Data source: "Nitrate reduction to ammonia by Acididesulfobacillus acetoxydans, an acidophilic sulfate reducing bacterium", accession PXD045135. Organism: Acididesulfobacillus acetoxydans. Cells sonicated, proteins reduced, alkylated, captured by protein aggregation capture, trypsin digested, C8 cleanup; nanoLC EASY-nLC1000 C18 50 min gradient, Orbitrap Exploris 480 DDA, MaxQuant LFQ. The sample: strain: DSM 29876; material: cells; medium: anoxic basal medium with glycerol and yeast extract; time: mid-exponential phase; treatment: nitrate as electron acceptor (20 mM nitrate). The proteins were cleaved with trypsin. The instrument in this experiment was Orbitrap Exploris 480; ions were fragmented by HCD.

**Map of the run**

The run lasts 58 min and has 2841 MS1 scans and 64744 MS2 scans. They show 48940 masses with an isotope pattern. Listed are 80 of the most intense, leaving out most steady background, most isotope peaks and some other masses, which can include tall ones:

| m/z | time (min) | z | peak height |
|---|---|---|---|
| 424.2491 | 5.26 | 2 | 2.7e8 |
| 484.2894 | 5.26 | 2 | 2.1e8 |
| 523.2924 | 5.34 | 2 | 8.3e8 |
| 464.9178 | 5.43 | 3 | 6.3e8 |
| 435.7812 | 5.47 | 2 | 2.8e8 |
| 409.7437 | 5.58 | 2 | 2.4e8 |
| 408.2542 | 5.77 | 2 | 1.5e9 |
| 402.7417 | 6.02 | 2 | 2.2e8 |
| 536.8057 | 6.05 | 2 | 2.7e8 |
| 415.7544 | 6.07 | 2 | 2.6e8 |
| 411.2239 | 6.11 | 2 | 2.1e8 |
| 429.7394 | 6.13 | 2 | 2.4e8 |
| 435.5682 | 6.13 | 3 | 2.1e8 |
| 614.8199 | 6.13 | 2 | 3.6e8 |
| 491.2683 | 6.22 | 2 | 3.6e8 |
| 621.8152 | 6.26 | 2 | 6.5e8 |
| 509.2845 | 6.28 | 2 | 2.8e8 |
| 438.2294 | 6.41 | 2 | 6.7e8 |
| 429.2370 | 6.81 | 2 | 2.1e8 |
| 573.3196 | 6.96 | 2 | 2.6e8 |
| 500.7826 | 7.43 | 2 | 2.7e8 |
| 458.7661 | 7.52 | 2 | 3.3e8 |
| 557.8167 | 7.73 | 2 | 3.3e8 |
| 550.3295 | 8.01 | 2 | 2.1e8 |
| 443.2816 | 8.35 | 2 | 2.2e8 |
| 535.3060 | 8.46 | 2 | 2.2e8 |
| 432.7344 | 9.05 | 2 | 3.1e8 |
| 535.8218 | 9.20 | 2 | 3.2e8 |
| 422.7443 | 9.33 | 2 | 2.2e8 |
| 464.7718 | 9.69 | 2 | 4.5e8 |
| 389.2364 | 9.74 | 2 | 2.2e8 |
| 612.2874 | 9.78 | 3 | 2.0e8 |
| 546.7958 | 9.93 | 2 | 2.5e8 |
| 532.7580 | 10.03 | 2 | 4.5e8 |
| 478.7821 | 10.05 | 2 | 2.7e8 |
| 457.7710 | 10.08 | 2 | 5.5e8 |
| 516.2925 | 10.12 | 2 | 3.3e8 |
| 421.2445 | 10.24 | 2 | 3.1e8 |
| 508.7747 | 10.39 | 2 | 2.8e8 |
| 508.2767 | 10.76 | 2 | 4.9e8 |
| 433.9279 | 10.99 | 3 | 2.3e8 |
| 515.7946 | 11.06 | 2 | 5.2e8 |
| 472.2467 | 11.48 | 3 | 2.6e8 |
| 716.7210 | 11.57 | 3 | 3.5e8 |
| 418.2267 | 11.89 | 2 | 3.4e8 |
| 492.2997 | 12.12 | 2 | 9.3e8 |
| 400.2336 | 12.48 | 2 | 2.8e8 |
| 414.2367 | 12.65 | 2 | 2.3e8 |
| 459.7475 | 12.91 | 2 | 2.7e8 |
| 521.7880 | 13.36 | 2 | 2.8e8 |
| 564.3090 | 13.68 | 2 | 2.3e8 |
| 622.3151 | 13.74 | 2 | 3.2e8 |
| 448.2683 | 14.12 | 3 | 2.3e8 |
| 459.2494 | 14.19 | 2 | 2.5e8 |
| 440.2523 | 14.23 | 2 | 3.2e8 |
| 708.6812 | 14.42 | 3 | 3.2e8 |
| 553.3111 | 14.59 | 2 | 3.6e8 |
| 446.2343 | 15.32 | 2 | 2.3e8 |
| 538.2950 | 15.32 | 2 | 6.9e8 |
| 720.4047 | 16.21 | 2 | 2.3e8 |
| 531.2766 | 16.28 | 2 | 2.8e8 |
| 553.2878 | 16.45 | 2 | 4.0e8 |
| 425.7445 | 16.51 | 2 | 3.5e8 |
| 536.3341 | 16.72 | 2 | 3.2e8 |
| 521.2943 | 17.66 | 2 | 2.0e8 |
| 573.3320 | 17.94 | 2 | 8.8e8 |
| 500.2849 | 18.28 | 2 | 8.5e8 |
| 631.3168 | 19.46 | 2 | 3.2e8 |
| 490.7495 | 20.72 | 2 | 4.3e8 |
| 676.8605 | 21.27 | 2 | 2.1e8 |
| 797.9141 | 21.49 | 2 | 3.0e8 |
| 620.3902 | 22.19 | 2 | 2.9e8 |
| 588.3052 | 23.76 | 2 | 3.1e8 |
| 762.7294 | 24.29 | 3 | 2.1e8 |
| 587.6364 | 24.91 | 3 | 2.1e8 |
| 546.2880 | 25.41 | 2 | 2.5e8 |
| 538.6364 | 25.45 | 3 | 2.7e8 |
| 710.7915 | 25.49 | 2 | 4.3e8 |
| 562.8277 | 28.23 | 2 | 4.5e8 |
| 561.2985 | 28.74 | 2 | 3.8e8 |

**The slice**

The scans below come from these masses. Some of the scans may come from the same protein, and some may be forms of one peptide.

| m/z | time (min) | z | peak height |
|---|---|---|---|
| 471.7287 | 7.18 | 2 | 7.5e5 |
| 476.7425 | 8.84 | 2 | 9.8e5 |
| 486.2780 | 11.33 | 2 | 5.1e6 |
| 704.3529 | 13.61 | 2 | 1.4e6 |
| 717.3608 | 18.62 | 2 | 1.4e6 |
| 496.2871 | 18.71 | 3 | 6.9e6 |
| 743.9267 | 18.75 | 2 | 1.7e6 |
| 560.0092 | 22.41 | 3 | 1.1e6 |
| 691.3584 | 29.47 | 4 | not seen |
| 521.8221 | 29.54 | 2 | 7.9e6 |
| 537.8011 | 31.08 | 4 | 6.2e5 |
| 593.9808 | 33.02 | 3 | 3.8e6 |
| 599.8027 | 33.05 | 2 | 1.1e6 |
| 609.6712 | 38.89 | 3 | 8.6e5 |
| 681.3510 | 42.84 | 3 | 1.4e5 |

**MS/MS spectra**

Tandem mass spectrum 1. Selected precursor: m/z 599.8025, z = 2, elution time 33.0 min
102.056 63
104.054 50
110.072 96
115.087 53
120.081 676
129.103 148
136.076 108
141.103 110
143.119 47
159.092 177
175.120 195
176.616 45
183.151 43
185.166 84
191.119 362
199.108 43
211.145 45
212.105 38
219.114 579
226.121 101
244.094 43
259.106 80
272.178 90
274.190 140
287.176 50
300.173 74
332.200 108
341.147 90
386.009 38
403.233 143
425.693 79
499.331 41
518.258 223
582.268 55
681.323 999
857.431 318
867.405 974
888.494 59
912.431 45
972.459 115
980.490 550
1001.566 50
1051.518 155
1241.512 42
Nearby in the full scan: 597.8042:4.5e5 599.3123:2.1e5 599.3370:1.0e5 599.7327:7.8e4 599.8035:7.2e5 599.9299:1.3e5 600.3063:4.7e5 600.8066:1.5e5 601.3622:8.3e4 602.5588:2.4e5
Fragment ions:
175.120  y1+ +R
274.190  y2+ +V
403.233  y3+ +E
518.258  y4+ +D
681.323  y5+ +Y
867.405  y6+ +W
980.490  y7+ +L
1051.518  y8+ +A
219.114  b2+ +FA
332.200  b3+ +L
425.693  y6-NH3++
191.119  a2+
272.178  internal-LW-CO
300.173  internal-LW
102.056  E immonium
120.081  F immonium
136.076  Y immonium
159.092  W immonium
ID: FALWYDEVR
How sure: 99%
From: Adenylosuccinate lyase (DEACI_1631, A0A8S0W2T4)

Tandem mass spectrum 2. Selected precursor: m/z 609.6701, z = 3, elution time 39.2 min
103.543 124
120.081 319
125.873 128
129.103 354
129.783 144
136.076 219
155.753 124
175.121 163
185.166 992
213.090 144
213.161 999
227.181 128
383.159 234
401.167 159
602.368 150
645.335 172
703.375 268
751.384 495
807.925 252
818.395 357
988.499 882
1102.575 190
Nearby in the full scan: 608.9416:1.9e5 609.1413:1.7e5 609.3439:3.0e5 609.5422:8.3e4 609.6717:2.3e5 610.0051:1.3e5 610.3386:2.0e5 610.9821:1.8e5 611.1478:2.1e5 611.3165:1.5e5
Fragment ions:
175.121  y1+ +R
703.375  y5+
818.395  y6+ +D
988.499  y8+ +GL
645.335  y11++ +STI
751.384  y13++ +PD
807.925  y14++ +L
213.161  b2+ +VI
185.166  a2+
401.167  internal-PDST
120.081  F immonium
ID: VILPDSTIGLDFMLHR
How sure: 90%
From: Adenylosuccinate lyase (DEACI_1631, A0A8S0W2T4)

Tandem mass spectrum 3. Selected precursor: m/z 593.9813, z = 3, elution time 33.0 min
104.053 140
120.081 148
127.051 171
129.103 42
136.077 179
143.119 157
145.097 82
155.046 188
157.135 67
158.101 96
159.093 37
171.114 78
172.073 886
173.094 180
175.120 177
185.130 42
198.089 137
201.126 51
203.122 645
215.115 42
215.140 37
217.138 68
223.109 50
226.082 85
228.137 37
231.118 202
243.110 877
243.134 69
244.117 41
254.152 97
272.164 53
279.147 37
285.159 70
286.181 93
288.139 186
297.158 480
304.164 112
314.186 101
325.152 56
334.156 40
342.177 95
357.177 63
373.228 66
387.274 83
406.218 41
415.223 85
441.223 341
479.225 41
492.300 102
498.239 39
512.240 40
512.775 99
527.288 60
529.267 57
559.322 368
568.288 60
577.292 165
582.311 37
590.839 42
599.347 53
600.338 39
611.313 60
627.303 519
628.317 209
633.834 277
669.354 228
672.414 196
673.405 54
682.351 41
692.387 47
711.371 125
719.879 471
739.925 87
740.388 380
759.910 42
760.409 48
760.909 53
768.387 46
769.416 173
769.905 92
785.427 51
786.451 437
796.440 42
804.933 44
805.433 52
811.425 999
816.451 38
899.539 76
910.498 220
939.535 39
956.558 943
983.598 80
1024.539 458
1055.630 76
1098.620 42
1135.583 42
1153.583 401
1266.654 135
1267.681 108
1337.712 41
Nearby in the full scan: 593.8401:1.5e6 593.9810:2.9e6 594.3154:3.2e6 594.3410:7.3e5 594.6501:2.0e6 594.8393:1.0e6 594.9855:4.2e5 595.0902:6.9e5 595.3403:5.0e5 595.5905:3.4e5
Fragment ions:
175.120  y1+ +R
304.164  y2+ +E
441.223  y3+ +H
627.303  y4+ +W
740.388  y5+ +L
811.425  y6+ +A
406.218  y6++
910.498  y7+ +V
1024.539  y8+ +N
512.775  y8++
1153.583  y9+ +E
577.292  y9++
1266.654  y10+ +L
633.834  y10++
1337.712  y11+ +A
669.354  y11++
719.879  y12++ +T
769.416  y13++ +V
804.933  y14++ +A
172.073  b2+ +GN
243.110  b3+ +A
342.177  b4+ +V
1135.583  y9-H2O+
568.288  y9-H2O++
711.371  y12-NH3++
760.409  y13-H2O++
760.909  y13-NH3++
155.046  b2-NH3+
226.082  b3-NH3+
325.152  b4-NH3+
215.115  a3+
314.186  a4+
143.119  internal-AV-CO
145.097  internal-TA-CO
157.135  internal-AL-CO
171.114  internal-AV
173.094  internal-TA
185.130  internal-AL
201.126  internal-VT
215.140  internal-LE-CO
243.134  internal-LE
254.152  internal-AVT-H2O
272.164  internal-AVT
285.159  internal-NAV
357.177  internal-LEN
415.223  internal-TALE
159.093  W immonium
805.433  y14++ 13C
ID: GNAVTALENVALWHER
How sure: 99%
From: Adenylosuccinate lyase (DEACI_1631, A0A8S0W2T4)
Another precursor seems to contribute: MVGLNLGDIVR (2+), giving b2+ 231.118, b3+ 288.139, y3+ 387.274, y5+ 559.322, y7+ 786.451, y8+ 899.539, y9+ 956.558, y10+ 1055.630

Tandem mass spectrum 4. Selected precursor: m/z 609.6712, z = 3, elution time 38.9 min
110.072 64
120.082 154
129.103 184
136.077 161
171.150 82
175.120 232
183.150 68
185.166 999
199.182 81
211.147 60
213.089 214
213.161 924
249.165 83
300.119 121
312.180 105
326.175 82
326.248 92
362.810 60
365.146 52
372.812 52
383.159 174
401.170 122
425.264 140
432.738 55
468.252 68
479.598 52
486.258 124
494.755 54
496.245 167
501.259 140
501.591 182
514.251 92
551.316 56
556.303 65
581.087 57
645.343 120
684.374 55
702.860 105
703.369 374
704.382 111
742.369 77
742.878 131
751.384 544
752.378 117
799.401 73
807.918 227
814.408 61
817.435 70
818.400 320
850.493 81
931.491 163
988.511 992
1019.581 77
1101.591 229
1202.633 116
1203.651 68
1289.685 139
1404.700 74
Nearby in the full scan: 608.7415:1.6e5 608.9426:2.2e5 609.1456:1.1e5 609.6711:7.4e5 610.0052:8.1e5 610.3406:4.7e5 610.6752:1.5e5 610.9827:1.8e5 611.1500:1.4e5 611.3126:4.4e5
The same precursor as scan 2 and at about the same time. Shared peaks include that scan's b2+, y1+, y5+, y6+, y8+, y11++, y13++ and y14++.
Fragment ions:
175.120  y1+ +R
312.180  y2+ +H
425.264  y3+ +L
556.303  y4+ +M
703.369  y5+ +F
818.400  y6+ +D
931.491  y7+ +L
988.511  y8+ +G
494.755  y8++
1101.591  y9+ +I
1202.633  y10+ +T
1289.685  y11+ +S
645.343  y11++
1404.700  y12+ +D
702.860  y12++
751.384  y13++ +P
501.259  y13+++
807.918  y14++ +L
213.161  b2+ +VI
326.248  b3+ +L
742.369  y13-H2O++
742.878  y13-NH3++
799.401  y14-NH3++
185.166  a2+
183.150  internal-LP-CO
211.147  internal-LP
213.089  internal-PD
300.119  internal-PDS
326.175  internal-LPD
401.170  internal-PDST
514.251  internal-PDSTI
110.072  H immonium
120.082  F immonium
501.591  y13+++ 13C
ID: VILPDSTIGLDFMLHR
How sure: 99%
From: Adenylosuccinate lyase (DEACI_1631, A0A8S0W2T4)

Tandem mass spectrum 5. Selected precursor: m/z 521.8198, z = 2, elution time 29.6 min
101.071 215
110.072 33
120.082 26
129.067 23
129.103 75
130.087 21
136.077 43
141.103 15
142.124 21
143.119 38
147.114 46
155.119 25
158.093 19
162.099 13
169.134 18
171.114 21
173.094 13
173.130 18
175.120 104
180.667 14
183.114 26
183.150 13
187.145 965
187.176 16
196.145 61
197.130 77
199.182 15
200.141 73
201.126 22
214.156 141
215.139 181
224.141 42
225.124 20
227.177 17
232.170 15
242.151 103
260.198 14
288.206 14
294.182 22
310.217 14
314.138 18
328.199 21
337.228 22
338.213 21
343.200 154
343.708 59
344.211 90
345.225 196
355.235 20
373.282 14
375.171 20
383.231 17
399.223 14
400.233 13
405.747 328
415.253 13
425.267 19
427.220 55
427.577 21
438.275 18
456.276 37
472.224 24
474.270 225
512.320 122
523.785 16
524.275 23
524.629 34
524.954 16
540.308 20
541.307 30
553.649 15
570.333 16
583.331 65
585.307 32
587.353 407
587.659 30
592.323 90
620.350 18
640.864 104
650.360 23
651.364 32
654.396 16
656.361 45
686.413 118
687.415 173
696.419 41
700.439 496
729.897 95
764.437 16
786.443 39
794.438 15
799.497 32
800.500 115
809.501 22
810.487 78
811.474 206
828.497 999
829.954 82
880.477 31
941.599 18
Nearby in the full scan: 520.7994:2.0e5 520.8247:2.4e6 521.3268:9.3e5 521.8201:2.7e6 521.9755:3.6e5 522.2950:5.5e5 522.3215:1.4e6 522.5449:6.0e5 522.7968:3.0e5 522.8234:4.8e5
Fragment ions:
175.120  y1+ +R
288.206  y2+ +L
345.225  y3+ +G
474.270  y4+ +E
587.353  y5+ +L
294.182  y5++
700.439  y6+ +L
828.497  y7+ +Q
215.139  b2+ +TI
343.200  b3+ +Q
158.093  y1-NH3+
328.199  y3-NH3+
570.333  y5-NH3+
810.487  y7-H2O+
811.474  y7-NH3+
405.747  y7-H2O++
197.130  b2-H2O+
438.275  b4-H2O+
187.145  a2+
143.119  internal-GL-CO
171.114  internal-GL
199.182  internal-LL-CO
227.177  internal-LL
101.071  Q immonium
ID: TIQLLEGLR
How sure: 99%
From: Adenylosuccinate lyase (DEACI_1631, A0A8S0W2T4)
Another precursor seems to contribute: QILPTDLLK (2+), giving y1+ 147.114, b2+ 242.151, y2+ 260.198, b3+ 355.235, y3+ 373.282, y6+ 686.413, y7+ 799.497

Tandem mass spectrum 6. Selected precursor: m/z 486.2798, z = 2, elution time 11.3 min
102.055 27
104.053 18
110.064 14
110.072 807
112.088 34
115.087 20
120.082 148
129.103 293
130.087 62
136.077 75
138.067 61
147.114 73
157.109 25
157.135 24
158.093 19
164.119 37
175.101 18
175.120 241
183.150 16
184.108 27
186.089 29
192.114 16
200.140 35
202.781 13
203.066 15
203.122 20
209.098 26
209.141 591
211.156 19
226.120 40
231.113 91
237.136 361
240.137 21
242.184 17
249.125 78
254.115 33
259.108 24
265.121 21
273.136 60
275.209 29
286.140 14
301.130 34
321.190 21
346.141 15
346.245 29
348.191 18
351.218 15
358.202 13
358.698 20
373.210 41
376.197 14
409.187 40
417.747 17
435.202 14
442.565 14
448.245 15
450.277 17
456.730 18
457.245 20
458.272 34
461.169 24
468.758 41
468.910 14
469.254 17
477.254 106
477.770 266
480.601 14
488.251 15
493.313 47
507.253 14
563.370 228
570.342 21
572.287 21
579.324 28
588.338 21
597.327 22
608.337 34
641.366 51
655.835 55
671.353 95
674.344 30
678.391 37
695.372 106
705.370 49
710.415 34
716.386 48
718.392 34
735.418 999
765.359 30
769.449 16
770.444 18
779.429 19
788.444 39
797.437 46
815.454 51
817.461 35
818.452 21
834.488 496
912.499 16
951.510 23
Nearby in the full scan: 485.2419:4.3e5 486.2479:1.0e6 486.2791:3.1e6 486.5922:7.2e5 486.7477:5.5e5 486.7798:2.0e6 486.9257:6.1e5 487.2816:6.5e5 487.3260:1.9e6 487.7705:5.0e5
Fragment ions:
175.120  y1+ +R
563.370  y4+ +IFK
678.391  y5+ +D
735.418  y6+ +G
834.488  y7+ +V
417.747  y7++
237.136  b2+ +HV
409.187  b4+ +GD
797.437  b7+ +IFK
157.109  y1-H2O+
158.093  y1-NH3+
718.392  y6-NH3+
817.461  y7-NH3+
779.429  b7-H2O+
209.141  a2+
286.140  internal-GDI
110.072  H immonium
112.088  R-NH3 immonium
120.082  F immonium
ID: HVGDIFKR
How sure: 99%
From: Adenylosuccinate lyase (DEACI_1631, A0A8S0W2T4)
Another precursor seems to contribute: NKYTYFASHAKK (3+), giving y1+ 147.114, y2+ 275.209, y3+ 346.245, y5+ 570.342, y7+ 788.444, y8+ 951.510

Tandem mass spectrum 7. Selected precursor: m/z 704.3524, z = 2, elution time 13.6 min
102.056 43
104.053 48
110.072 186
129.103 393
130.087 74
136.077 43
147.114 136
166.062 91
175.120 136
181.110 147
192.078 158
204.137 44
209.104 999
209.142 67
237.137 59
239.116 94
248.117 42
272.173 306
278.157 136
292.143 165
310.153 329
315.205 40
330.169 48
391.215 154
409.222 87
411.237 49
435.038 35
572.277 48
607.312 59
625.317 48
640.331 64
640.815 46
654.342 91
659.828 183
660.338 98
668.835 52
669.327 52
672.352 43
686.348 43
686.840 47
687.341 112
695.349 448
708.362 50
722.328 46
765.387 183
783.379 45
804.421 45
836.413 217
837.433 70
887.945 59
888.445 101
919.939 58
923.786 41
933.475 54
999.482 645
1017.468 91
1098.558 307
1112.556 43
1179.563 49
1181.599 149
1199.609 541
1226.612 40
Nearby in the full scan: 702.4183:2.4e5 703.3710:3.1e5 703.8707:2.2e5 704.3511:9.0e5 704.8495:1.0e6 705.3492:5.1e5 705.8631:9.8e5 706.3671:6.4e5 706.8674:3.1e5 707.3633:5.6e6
Fragment ions:
147.114  y1+ +K
278.157  y2+ +M
607.312  y5+ +SEI
708.362  y6+ +T
765.387  y7+ +G
836.413  y8+ +A
999.482  y9+ +Y
1098.558  y10+ +V
1199.609  y11+ +T
668.835  y12++ +H
209.104  b2+ +AH
310.153  b3+ +T
409.222  b4+ +V
572.277  b5+ +Y
1017.468  b10+
129.103  y1-H2O+
130.087  y1-NH3+
1181.599  y11-H2O+
659.828  y12-H2O++
292.143  b3-H2O+
391.215  b4-H2O+
625.317  b6-H2O+
783.379  b8-H2O+
1112.556  b11-H2O+
181.110  a2+
695.349  parent-H2O++
239.116  internal-HT
330.169  internal-SEI
102.056  E immonium
104.053  M immonium
110.072  H immonium
136.077  Y immonium
ID: AHTVYAGTSEIMK
How sure: 99%
From: Acyl-CoA dehydrogenase/oxidase C-terminal (DEACI_1946, A0A8S0WFR7)

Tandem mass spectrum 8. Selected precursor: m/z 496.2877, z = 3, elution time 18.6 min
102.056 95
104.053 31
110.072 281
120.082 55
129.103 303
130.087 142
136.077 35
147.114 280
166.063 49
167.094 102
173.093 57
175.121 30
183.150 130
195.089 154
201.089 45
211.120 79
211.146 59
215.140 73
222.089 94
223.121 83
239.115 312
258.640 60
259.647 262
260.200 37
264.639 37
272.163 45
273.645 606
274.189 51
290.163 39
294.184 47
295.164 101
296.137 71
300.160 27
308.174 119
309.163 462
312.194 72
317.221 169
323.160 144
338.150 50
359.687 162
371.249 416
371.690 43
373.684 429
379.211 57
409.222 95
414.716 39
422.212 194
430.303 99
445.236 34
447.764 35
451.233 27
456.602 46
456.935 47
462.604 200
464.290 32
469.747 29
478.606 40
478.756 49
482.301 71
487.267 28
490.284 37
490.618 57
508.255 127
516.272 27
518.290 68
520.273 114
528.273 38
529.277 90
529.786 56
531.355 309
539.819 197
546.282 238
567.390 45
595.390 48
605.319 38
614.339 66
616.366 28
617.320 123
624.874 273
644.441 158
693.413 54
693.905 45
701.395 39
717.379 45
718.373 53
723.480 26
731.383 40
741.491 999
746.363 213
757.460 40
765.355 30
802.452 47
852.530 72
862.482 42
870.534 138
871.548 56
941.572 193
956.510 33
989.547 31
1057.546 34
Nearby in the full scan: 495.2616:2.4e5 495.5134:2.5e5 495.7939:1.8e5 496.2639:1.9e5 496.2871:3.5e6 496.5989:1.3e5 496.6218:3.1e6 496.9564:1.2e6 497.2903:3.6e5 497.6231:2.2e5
Fragment ions:
147.114  y1+ +K
260.200  y2+ +L
317.221  y3+ +G
430.303  y4+ +L
531.355  y5+ +T
644.441  y6+ +I
741.491  y7+ +P
371.249  y7++
870.534  y8+ +E
941.572  y9+ +A
539.819  y10++ +H
624.874  y12++ +GI
462.604  y13+++ +H
239.115  b2+ +TH
296.137  b3+ +G
409.222  b4+ +I
546.282  b5+ +H
273.645  b5++
617.320  b6+ +A
309.163  b6++
746.363  b7+ +E
373.684  b7++
422.212  b8++ +P
956.510  b9+ +I
478.756  b9++
1057.546  b10+ +T
529.277  b10++
129.103  y1-H2O+
130.087  y1-NH3+
723.480  y7-H2O+
852.530  y8-H2O+
616.366  y12-NH3++
528.273  b5-H2O+
264.639  b5-H2O++
300.160  b6-H2O++
469.747  b9-H2O++
520.273  b10-H2O++
605.319  b12-H2O++
211.120  a2+
518.290  a5+
490.284  parent-H2O+++
490.618  parent-NH3+++
167.094  internal-HG-CO
173.093  internal-AE-CO
183.150  internal-PI-CO
195.089  internal-HG
201.089  internal-AE
211.146  internal-PI
215.140  internal-IT
272.163  internal-TLG
294.184  internal-PIT-H2O
308.174  internal-HGI
312.194  internal-PIT
338.150  internal-HAE
379.211  internal-GIHA
445.236  internal-HGIH
451.233  internal-IHAE
482.301  internal-PITLG
595.390  internal-PITLGL
102.056  E immonium
110.072  H immonium
ID: THGIHAEPITLGLK
How sure: 99%
From: Adenylosuccinate lyase (DEACI_1631, A0A8S0W2T4)

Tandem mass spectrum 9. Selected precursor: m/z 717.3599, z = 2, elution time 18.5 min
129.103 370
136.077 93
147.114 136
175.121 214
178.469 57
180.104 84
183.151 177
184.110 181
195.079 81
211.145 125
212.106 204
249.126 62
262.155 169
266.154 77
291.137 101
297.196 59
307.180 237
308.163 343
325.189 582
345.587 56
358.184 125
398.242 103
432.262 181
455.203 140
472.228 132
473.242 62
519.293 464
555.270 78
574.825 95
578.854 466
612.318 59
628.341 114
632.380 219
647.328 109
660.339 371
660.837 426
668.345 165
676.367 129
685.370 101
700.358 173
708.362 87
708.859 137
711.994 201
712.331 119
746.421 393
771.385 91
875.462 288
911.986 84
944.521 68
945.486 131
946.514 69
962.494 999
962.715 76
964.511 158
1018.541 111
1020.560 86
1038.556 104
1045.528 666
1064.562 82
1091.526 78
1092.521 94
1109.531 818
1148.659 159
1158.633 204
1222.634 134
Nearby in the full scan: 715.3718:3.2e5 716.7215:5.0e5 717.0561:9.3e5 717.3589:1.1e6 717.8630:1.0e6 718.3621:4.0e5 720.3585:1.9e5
Fragment ions:
175.121  y1+ +R
262.155  y2+ +S
432.262  y4+ +GL
519.293  y5+ +S
632.380  y6+ +I
746.421  y7+ +N
875.462  y8+ +E
962.494  y9+ +S
1109.531  y10+ +M(+15.99)
555.270  y10++
1222.634  y11+ +I
660.339  y12++ +P
212.106  b2+ +NP
325.189  b3+ +I
472.228  b4+ +M(+15.99)
945.486  y9-NH3+
473.242  y9-NH3++
1045.528  y10-CH4SO+
1091.526  y10-H2O+
1092.521  y10-NH3+
628.341  y12-CH4SO++
195.079  b2-NH3+
307.180  b3-H2O+
308.163  b3-NH3+
455.203  b4-NH3+
184.110  a2+
297.196  a3+
708.362  parent-H2O++
708.859  parent-NH3++
183.151  internal-PI-CO
211.145  internal-PI
358.184  internal-PIM(+15.99)
660.837  y12++ 13C
ID: NPIM(+15.99)SENISGLSR
How sure: 99%
From: Adenylosuccinate lyase (DEACI_1631, A0A8S0W2T4)

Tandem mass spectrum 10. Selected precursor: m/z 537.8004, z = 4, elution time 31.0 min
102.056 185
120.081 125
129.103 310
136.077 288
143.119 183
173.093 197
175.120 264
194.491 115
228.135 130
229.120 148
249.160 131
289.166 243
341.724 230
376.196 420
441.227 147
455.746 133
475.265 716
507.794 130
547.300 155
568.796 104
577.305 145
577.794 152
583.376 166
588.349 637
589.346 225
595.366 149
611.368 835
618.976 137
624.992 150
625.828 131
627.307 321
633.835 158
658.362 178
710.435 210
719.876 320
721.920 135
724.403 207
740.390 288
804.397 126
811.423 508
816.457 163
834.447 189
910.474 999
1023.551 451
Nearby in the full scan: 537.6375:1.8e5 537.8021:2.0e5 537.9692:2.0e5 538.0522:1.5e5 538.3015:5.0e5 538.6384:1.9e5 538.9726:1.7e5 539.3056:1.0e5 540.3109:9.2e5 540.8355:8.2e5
Relative to scan 3, the neutral mass is about 368.25 Da heavier. The peaks in common include that scan's y1+, y3+, y4+, y5+, y6+, y9++, y10++ and y12++. Moved by the same mass: scan 3's b3+ to 611.368 (b6+ here), b4+ to 710.435 (b7+ here).
Fragment ions:
175.120  y1+ +R
441.227  y3+ +HE
627.307  y4+ +W
740.390  y5+ +L
811.423  y6+ +A
455.746  y7++ +V
577.305  y9++ +EN
633.835  y10++ +L
719.876  y12++ +TA
611.368  b6+
710.435  b7+ +V
102.056  E immonium
ID: VIRGNAVTALENVALWHER
How sure: 99%
From: Adenylosuccinate lyase (DEACI_1631, A0A8S0W2T4)
Another precursor seems to contribute: RPELVEADIIVSGGR (3+), giving y3+ 289.166, y4+ 376.196, y5+ 475.265, y6+ 588.349, b6+ 724.403, y8+ 816.457, b8+ 910.474, b9+ 1023.551

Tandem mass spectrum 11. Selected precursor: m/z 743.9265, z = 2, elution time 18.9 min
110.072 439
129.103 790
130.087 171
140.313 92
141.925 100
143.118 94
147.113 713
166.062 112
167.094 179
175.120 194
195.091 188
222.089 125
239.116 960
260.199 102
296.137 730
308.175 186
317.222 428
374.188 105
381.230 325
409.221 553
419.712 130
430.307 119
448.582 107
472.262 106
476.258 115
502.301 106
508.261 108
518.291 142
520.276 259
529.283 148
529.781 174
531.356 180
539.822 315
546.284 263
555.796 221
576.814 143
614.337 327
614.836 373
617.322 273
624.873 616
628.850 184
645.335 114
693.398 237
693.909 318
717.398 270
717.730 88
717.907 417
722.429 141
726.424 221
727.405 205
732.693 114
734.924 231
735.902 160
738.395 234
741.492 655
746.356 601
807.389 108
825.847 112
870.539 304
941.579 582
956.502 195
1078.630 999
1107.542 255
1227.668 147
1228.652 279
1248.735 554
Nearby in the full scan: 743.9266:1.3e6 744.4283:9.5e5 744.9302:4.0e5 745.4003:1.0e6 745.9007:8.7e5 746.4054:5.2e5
The same neutral mass as scan 8, at another charge and at about the same time. Shared peaks include scan 8's y3+, y4+, y5+, y7+, y8+, y9+, y10++ and y12++.
Fragment ions:
147.113  y1+ +K
260.199  y2+ +L
317.222  y3+ +G
430.307  y4+ +L
531.356  y5+ +T
741.492  y7+ +PI
870.539  y8+ +E
941.579  y9+ +A
1078.630  y10+ +H
539.822  y10++
1248.735  y12+ +GI
624.873  y12++
693.398  y13++ +H
239.116  b2+ +TH
296.137  b3+ +G
409.221  b4+ +I
546.284  b5+ +H
617.322  b6+ +A
746.356  b7+ +E
956.502  b9+ +PI
529.283  b10++ +T
1227.668  b12+ +LG
614.337  b12++
129.103  y1-H2O+
130.087  y1-NH3+
520.276  b10-H2O++
576.814  b11-H2O++
381.230  a4+
518.291  a5+
734.924  parent-H2O++
167.094  internal-HG-CO
195.091  internal-HG
308.175  internal-HGI
110.072  H immonium
529.781  b10++ 13C
614.836  b12++ 13C
ID: THGIHAEPITLGLK
How sure: 99%
From: Adenylosuccinate lyase (DEACI_1631, A0A8S0W2T4)

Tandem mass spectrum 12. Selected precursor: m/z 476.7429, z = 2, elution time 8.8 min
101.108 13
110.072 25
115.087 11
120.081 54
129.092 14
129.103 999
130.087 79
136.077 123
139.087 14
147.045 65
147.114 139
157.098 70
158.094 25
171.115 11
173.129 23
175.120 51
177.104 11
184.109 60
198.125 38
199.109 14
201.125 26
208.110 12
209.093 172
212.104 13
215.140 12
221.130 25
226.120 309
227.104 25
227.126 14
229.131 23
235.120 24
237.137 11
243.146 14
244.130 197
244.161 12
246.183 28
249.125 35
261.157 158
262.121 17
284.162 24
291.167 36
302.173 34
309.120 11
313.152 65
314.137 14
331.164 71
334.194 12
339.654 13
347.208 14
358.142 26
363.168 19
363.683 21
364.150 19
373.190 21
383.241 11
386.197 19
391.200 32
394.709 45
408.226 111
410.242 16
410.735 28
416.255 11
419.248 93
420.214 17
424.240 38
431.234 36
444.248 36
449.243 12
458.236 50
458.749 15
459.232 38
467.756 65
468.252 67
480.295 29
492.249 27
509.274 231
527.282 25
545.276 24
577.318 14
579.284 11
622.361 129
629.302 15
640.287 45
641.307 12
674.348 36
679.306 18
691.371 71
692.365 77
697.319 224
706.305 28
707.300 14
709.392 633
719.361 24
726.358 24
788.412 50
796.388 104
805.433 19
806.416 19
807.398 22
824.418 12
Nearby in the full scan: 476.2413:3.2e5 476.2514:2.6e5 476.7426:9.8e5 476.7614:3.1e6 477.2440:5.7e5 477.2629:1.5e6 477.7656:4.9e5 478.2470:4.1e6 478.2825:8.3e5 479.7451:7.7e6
Fragment ions:
147.114  y1+ +K
291.167  y3+ +GS
420.214  y4+ +E
697.319  y7+ +GGY
796.388  y8+ +V
157.098  b2+ +GV
130.087  y1-NH3+
679.306  y7-H2O+
139.087  b2-H2O+
129.103  a2+
101.108  K immonium
136.077  Y immonium
ID: GVVGGYEGSK
How sure: 99%
From: 4TM region of DNA translocase FtsK/SpoIIIE (DEACI_0382, A0A8S0XZI9)
Another precursor seems to contribute: DKSITFNK (2+), giving b2+ 244.130, y2+ 261.157, b3+ 331.164, y3+ 408.226, b4+ 444.248, y4+ 509.274, y5+ 622.361, b6+ 692.365, y6+ 709.392

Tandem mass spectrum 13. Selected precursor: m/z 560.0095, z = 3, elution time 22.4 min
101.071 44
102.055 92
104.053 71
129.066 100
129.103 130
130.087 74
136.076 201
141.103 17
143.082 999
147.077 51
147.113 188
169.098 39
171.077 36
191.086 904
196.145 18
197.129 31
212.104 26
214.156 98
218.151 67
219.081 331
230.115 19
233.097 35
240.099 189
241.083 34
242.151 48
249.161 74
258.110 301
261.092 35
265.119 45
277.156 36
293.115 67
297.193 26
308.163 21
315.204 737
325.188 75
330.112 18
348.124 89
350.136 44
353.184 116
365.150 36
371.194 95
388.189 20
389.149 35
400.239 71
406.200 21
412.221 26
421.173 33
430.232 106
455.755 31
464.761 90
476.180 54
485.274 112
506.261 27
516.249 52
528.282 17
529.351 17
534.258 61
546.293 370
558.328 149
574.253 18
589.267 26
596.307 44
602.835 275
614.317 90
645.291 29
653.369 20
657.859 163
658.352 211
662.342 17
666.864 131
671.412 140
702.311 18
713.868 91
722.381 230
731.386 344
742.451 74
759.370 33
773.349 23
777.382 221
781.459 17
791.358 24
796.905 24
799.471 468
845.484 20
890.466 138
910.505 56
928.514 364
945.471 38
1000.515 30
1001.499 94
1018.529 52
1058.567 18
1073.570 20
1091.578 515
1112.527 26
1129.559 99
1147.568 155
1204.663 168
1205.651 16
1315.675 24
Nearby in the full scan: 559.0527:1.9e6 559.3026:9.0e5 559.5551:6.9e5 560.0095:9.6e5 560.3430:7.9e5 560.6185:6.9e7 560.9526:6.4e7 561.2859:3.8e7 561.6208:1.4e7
Fragment ions:
529.351  y4+
845.484  y7+ +STQ
101.071  Q immonium
ID: LNLKPAPVSTQILQR
How sure: 60%
From: Adenylosuccinate lyase (DEACI_1631, A0A8S0W2T4), if the peptide is right
Another precursor seems to contribute: SMEQIYEGAIKDPAK (3+), giving y1+ 147.113, y2+ 218.151, b2+ 219.081, y3+ 315.204, b3+ 348.124, y4+ 430.232, b4+ 476.180, y5+ 558.328, b5+ 589.267, y6+ 671.412, y7+ 742.451, y8+ 799.471, y9+ 928.514, y10+ 1091.578, y11+ 1204.663

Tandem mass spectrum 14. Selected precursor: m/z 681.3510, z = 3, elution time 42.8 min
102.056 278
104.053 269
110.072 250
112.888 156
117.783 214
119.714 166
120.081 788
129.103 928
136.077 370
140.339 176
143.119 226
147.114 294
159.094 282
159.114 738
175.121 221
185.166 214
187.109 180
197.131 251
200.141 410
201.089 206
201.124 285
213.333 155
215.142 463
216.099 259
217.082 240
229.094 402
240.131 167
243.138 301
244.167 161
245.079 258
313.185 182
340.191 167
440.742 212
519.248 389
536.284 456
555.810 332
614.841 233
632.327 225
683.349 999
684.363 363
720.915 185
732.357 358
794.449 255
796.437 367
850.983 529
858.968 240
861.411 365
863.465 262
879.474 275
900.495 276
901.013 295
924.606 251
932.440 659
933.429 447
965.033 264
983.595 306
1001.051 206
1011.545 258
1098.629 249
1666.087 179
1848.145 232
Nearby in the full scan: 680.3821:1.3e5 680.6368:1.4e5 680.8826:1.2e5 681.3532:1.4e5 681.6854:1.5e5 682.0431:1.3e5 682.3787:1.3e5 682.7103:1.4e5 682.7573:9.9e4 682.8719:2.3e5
Fragment ions:
147.114  y1+ +K
519.248  y5+
732.357  y7+ +NV
861.411  y8+ +E
932.440  y9+ +A
536.284  b5+
683.349  b6+ +F
796.437  b7+ +L
1011.545  b9+ +TN
555.810  b10++ +V
129.103  y1-H2O+
200.141  y2-H2O+
201.124  y2-NH3+
879.474  b8-H2O+
102.056  E immonium
110.072  H immonium
120.081  F immonium
ID: HDVLAFLTNVAENVGDEAK
How sure: 99%
From: Adenylosuccinate lyase (DEACI_1631, A0A8S0W2T4)

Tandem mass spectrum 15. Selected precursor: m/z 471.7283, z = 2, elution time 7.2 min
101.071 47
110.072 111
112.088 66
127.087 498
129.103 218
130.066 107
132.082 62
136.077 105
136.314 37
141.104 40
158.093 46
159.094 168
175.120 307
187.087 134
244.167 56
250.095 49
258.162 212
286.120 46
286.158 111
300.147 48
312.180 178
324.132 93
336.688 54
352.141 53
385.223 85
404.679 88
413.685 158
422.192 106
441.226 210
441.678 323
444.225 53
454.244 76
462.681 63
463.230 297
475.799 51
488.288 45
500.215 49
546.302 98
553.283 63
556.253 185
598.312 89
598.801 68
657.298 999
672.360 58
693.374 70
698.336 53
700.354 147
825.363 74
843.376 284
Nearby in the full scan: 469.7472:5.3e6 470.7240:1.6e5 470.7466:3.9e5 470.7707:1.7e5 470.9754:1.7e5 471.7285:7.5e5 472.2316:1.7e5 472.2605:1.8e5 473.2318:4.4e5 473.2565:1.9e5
Fragment ions:
175.120  y1+ +R
312.180  y2+ +H
441.226  y3+ +E
556.253  y4+ +D
657.298  y5+ +T
843.376  y6+ +W
422.192  y6++
286.158  b2+ +VW
158.093  y1-NH3+
825.363  y6-H2O+
413.685  y6-NH3++
258.162  a2+
110.072  H immonium
112.088  R-NH3 immonium
159.094  W immonium
ID: VWTDEHR
How sure: 99%
From: Adenylosuccinate lyase (DEACI_1631, A0A8S0W2T4)

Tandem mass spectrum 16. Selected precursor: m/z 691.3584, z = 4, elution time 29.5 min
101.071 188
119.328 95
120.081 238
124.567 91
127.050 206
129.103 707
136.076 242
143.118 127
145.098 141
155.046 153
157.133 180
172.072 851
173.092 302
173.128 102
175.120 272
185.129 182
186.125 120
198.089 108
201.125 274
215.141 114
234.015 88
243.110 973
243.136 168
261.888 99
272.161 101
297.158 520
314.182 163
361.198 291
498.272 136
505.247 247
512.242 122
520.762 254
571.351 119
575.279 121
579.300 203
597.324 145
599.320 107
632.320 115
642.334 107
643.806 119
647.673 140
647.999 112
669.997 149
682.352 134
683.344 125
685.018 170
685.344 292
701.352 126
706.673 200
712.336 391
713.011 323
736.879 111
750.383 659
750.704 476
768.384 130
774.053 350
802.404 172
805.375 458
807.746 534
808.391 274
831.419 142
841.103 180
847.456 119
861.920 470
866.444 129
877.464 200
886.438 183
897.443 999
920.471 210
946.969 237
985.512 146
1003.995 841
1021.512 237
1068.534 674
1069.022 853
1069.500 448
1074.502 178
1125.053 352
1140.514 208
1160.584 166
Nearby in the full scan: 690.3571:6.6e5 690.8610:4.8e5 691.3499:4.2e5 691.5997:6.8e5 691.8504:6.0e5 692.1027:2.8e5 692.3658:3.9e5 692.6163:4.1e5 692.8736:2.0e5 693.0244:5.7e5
Compared with scan 3, this peptide measures about 982.48 Da heavier. Shared peaks include that scan's b2+, b3+ and y1+. Shifted by that mass, divided by the ion's charge: that scan's y6++ to 897.443 (y15++ here), y8++ to 1003.995 (y17++ here), y9++ to 1068.534 (y18++ here), y10++ to 1125.053 (y19++ here), y11++ to 1160.584 (y20++ here).
Fragment ions:
175.120  y1+ +R
886.438  y8+
643.806  y11++ +ERD
712.336  y12++ +H
805.375  y13++ +W
861.920  y14++ +L
897.443  y15++ +A
946.969  y16++ +V
1003.995  y17++ +N
1068.534  y18++ +E
1125.053  y19++ +L
750.383  y19+++
1160.584  y20++ +A
774.053  y20+++
807.746  y21+++ +T
172.072  b2+ +GN
243.110  b3+ +A
155.046  b2-NH3+
145.098  internal-TA-CO
157.133  internal-AL-CO
173.092  internal-TA
173.128  internal-VT-CO
185.129  internal-AL
201.125  internal-VT
215.141  internal-LE-CO
243.136  internal-LE
272.161  internal-AVT
ID: GNAVTALENVALWHERDISHSSAER
How sure: 90%
From: Adenylosuccinate lyase (DEACI_1631, A0A8S0W2T4)

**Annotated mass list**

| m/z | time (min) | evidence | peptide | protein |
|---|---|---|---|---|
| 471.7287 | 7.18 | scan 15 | VWTDEHR | Adenylosuccinate lyase (A0A8S0W2T4) |
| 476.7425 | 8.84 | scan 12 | GVVGGYEGSK | 4TM region of DNA translocase FtsK/SpoIIIE (A0A8S0XZI9) |
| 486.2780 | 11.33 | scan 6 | HVGDIFKR | Adenylosuccinate lyase (A0A8S0W2T4) |
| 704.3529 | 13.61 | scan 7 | AHTVYAGTSEIMK | Acyl-CoA dehydrogenase/oxidase C-terminal (A0A8S0WFR7) |
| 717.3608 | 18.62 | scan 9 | NPIM(+15.99)SENISGLSR | Adenylosuccinate lyase (A0A8S0W2T4) |
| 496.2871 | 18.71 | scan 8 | THGIHAEPITLGLK | Adenylosuccinate lyase (A0A8S0W2T4) |
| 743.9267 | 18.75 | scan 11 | THGIHAEPITLGLK | Adenylosuccinate lyase (A0A8S0W2T4) |
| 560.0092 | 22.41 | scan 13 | LNLKPAPVSTQILQR (uncertain) | Adenylosuccinate lyase (A0A8S0W2T4), if the peptide is right |
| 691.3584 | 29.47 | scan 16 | GNAVTALENVALWHERDISHSSAER | Adenylosuccinate lyase (A0A8S0W2T4) |
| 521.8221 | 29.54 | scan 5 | TIQLLEGLR | Adenylosuccinate lyase (A0A8S0W2T4) |
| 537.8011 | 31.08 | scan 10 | VIRGNAVTALENVALWHER | Adenylosuccinate lyase (A0A8S0W2T4) |
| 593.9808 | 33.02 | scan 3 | GNAVTALENVALWHER | Adenylosuccinate lyase (A0A8S0W2T4) |
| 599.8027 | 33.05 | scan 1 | FALWYDEVR | Adenylosuccinate lyase (A0A8S0W2T4) |
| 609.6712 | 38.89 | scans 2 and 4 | VILPDSTIGLDFMLHR | Adenylosuccinate lyase (A0A8S0W2T4) |
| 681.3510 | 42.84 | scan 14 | HDVLAFLTNVAENVGDEAK | Adenylosuccinate lyase (A0A8S0W2T4) |

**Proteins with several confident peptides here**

- Scans 1, 2, 3, 4, 5, 6, 8, 9, 10, 11, 14, 15 and 16: 11 peptides of Adenylosuccinate lyase (DEACI_1631, A0A8S0W2T4). These scans cover residues 13-19, 68-86, 140-162, 270-335 and 420-427 of its 432 residues. Scan 13 may belong here too.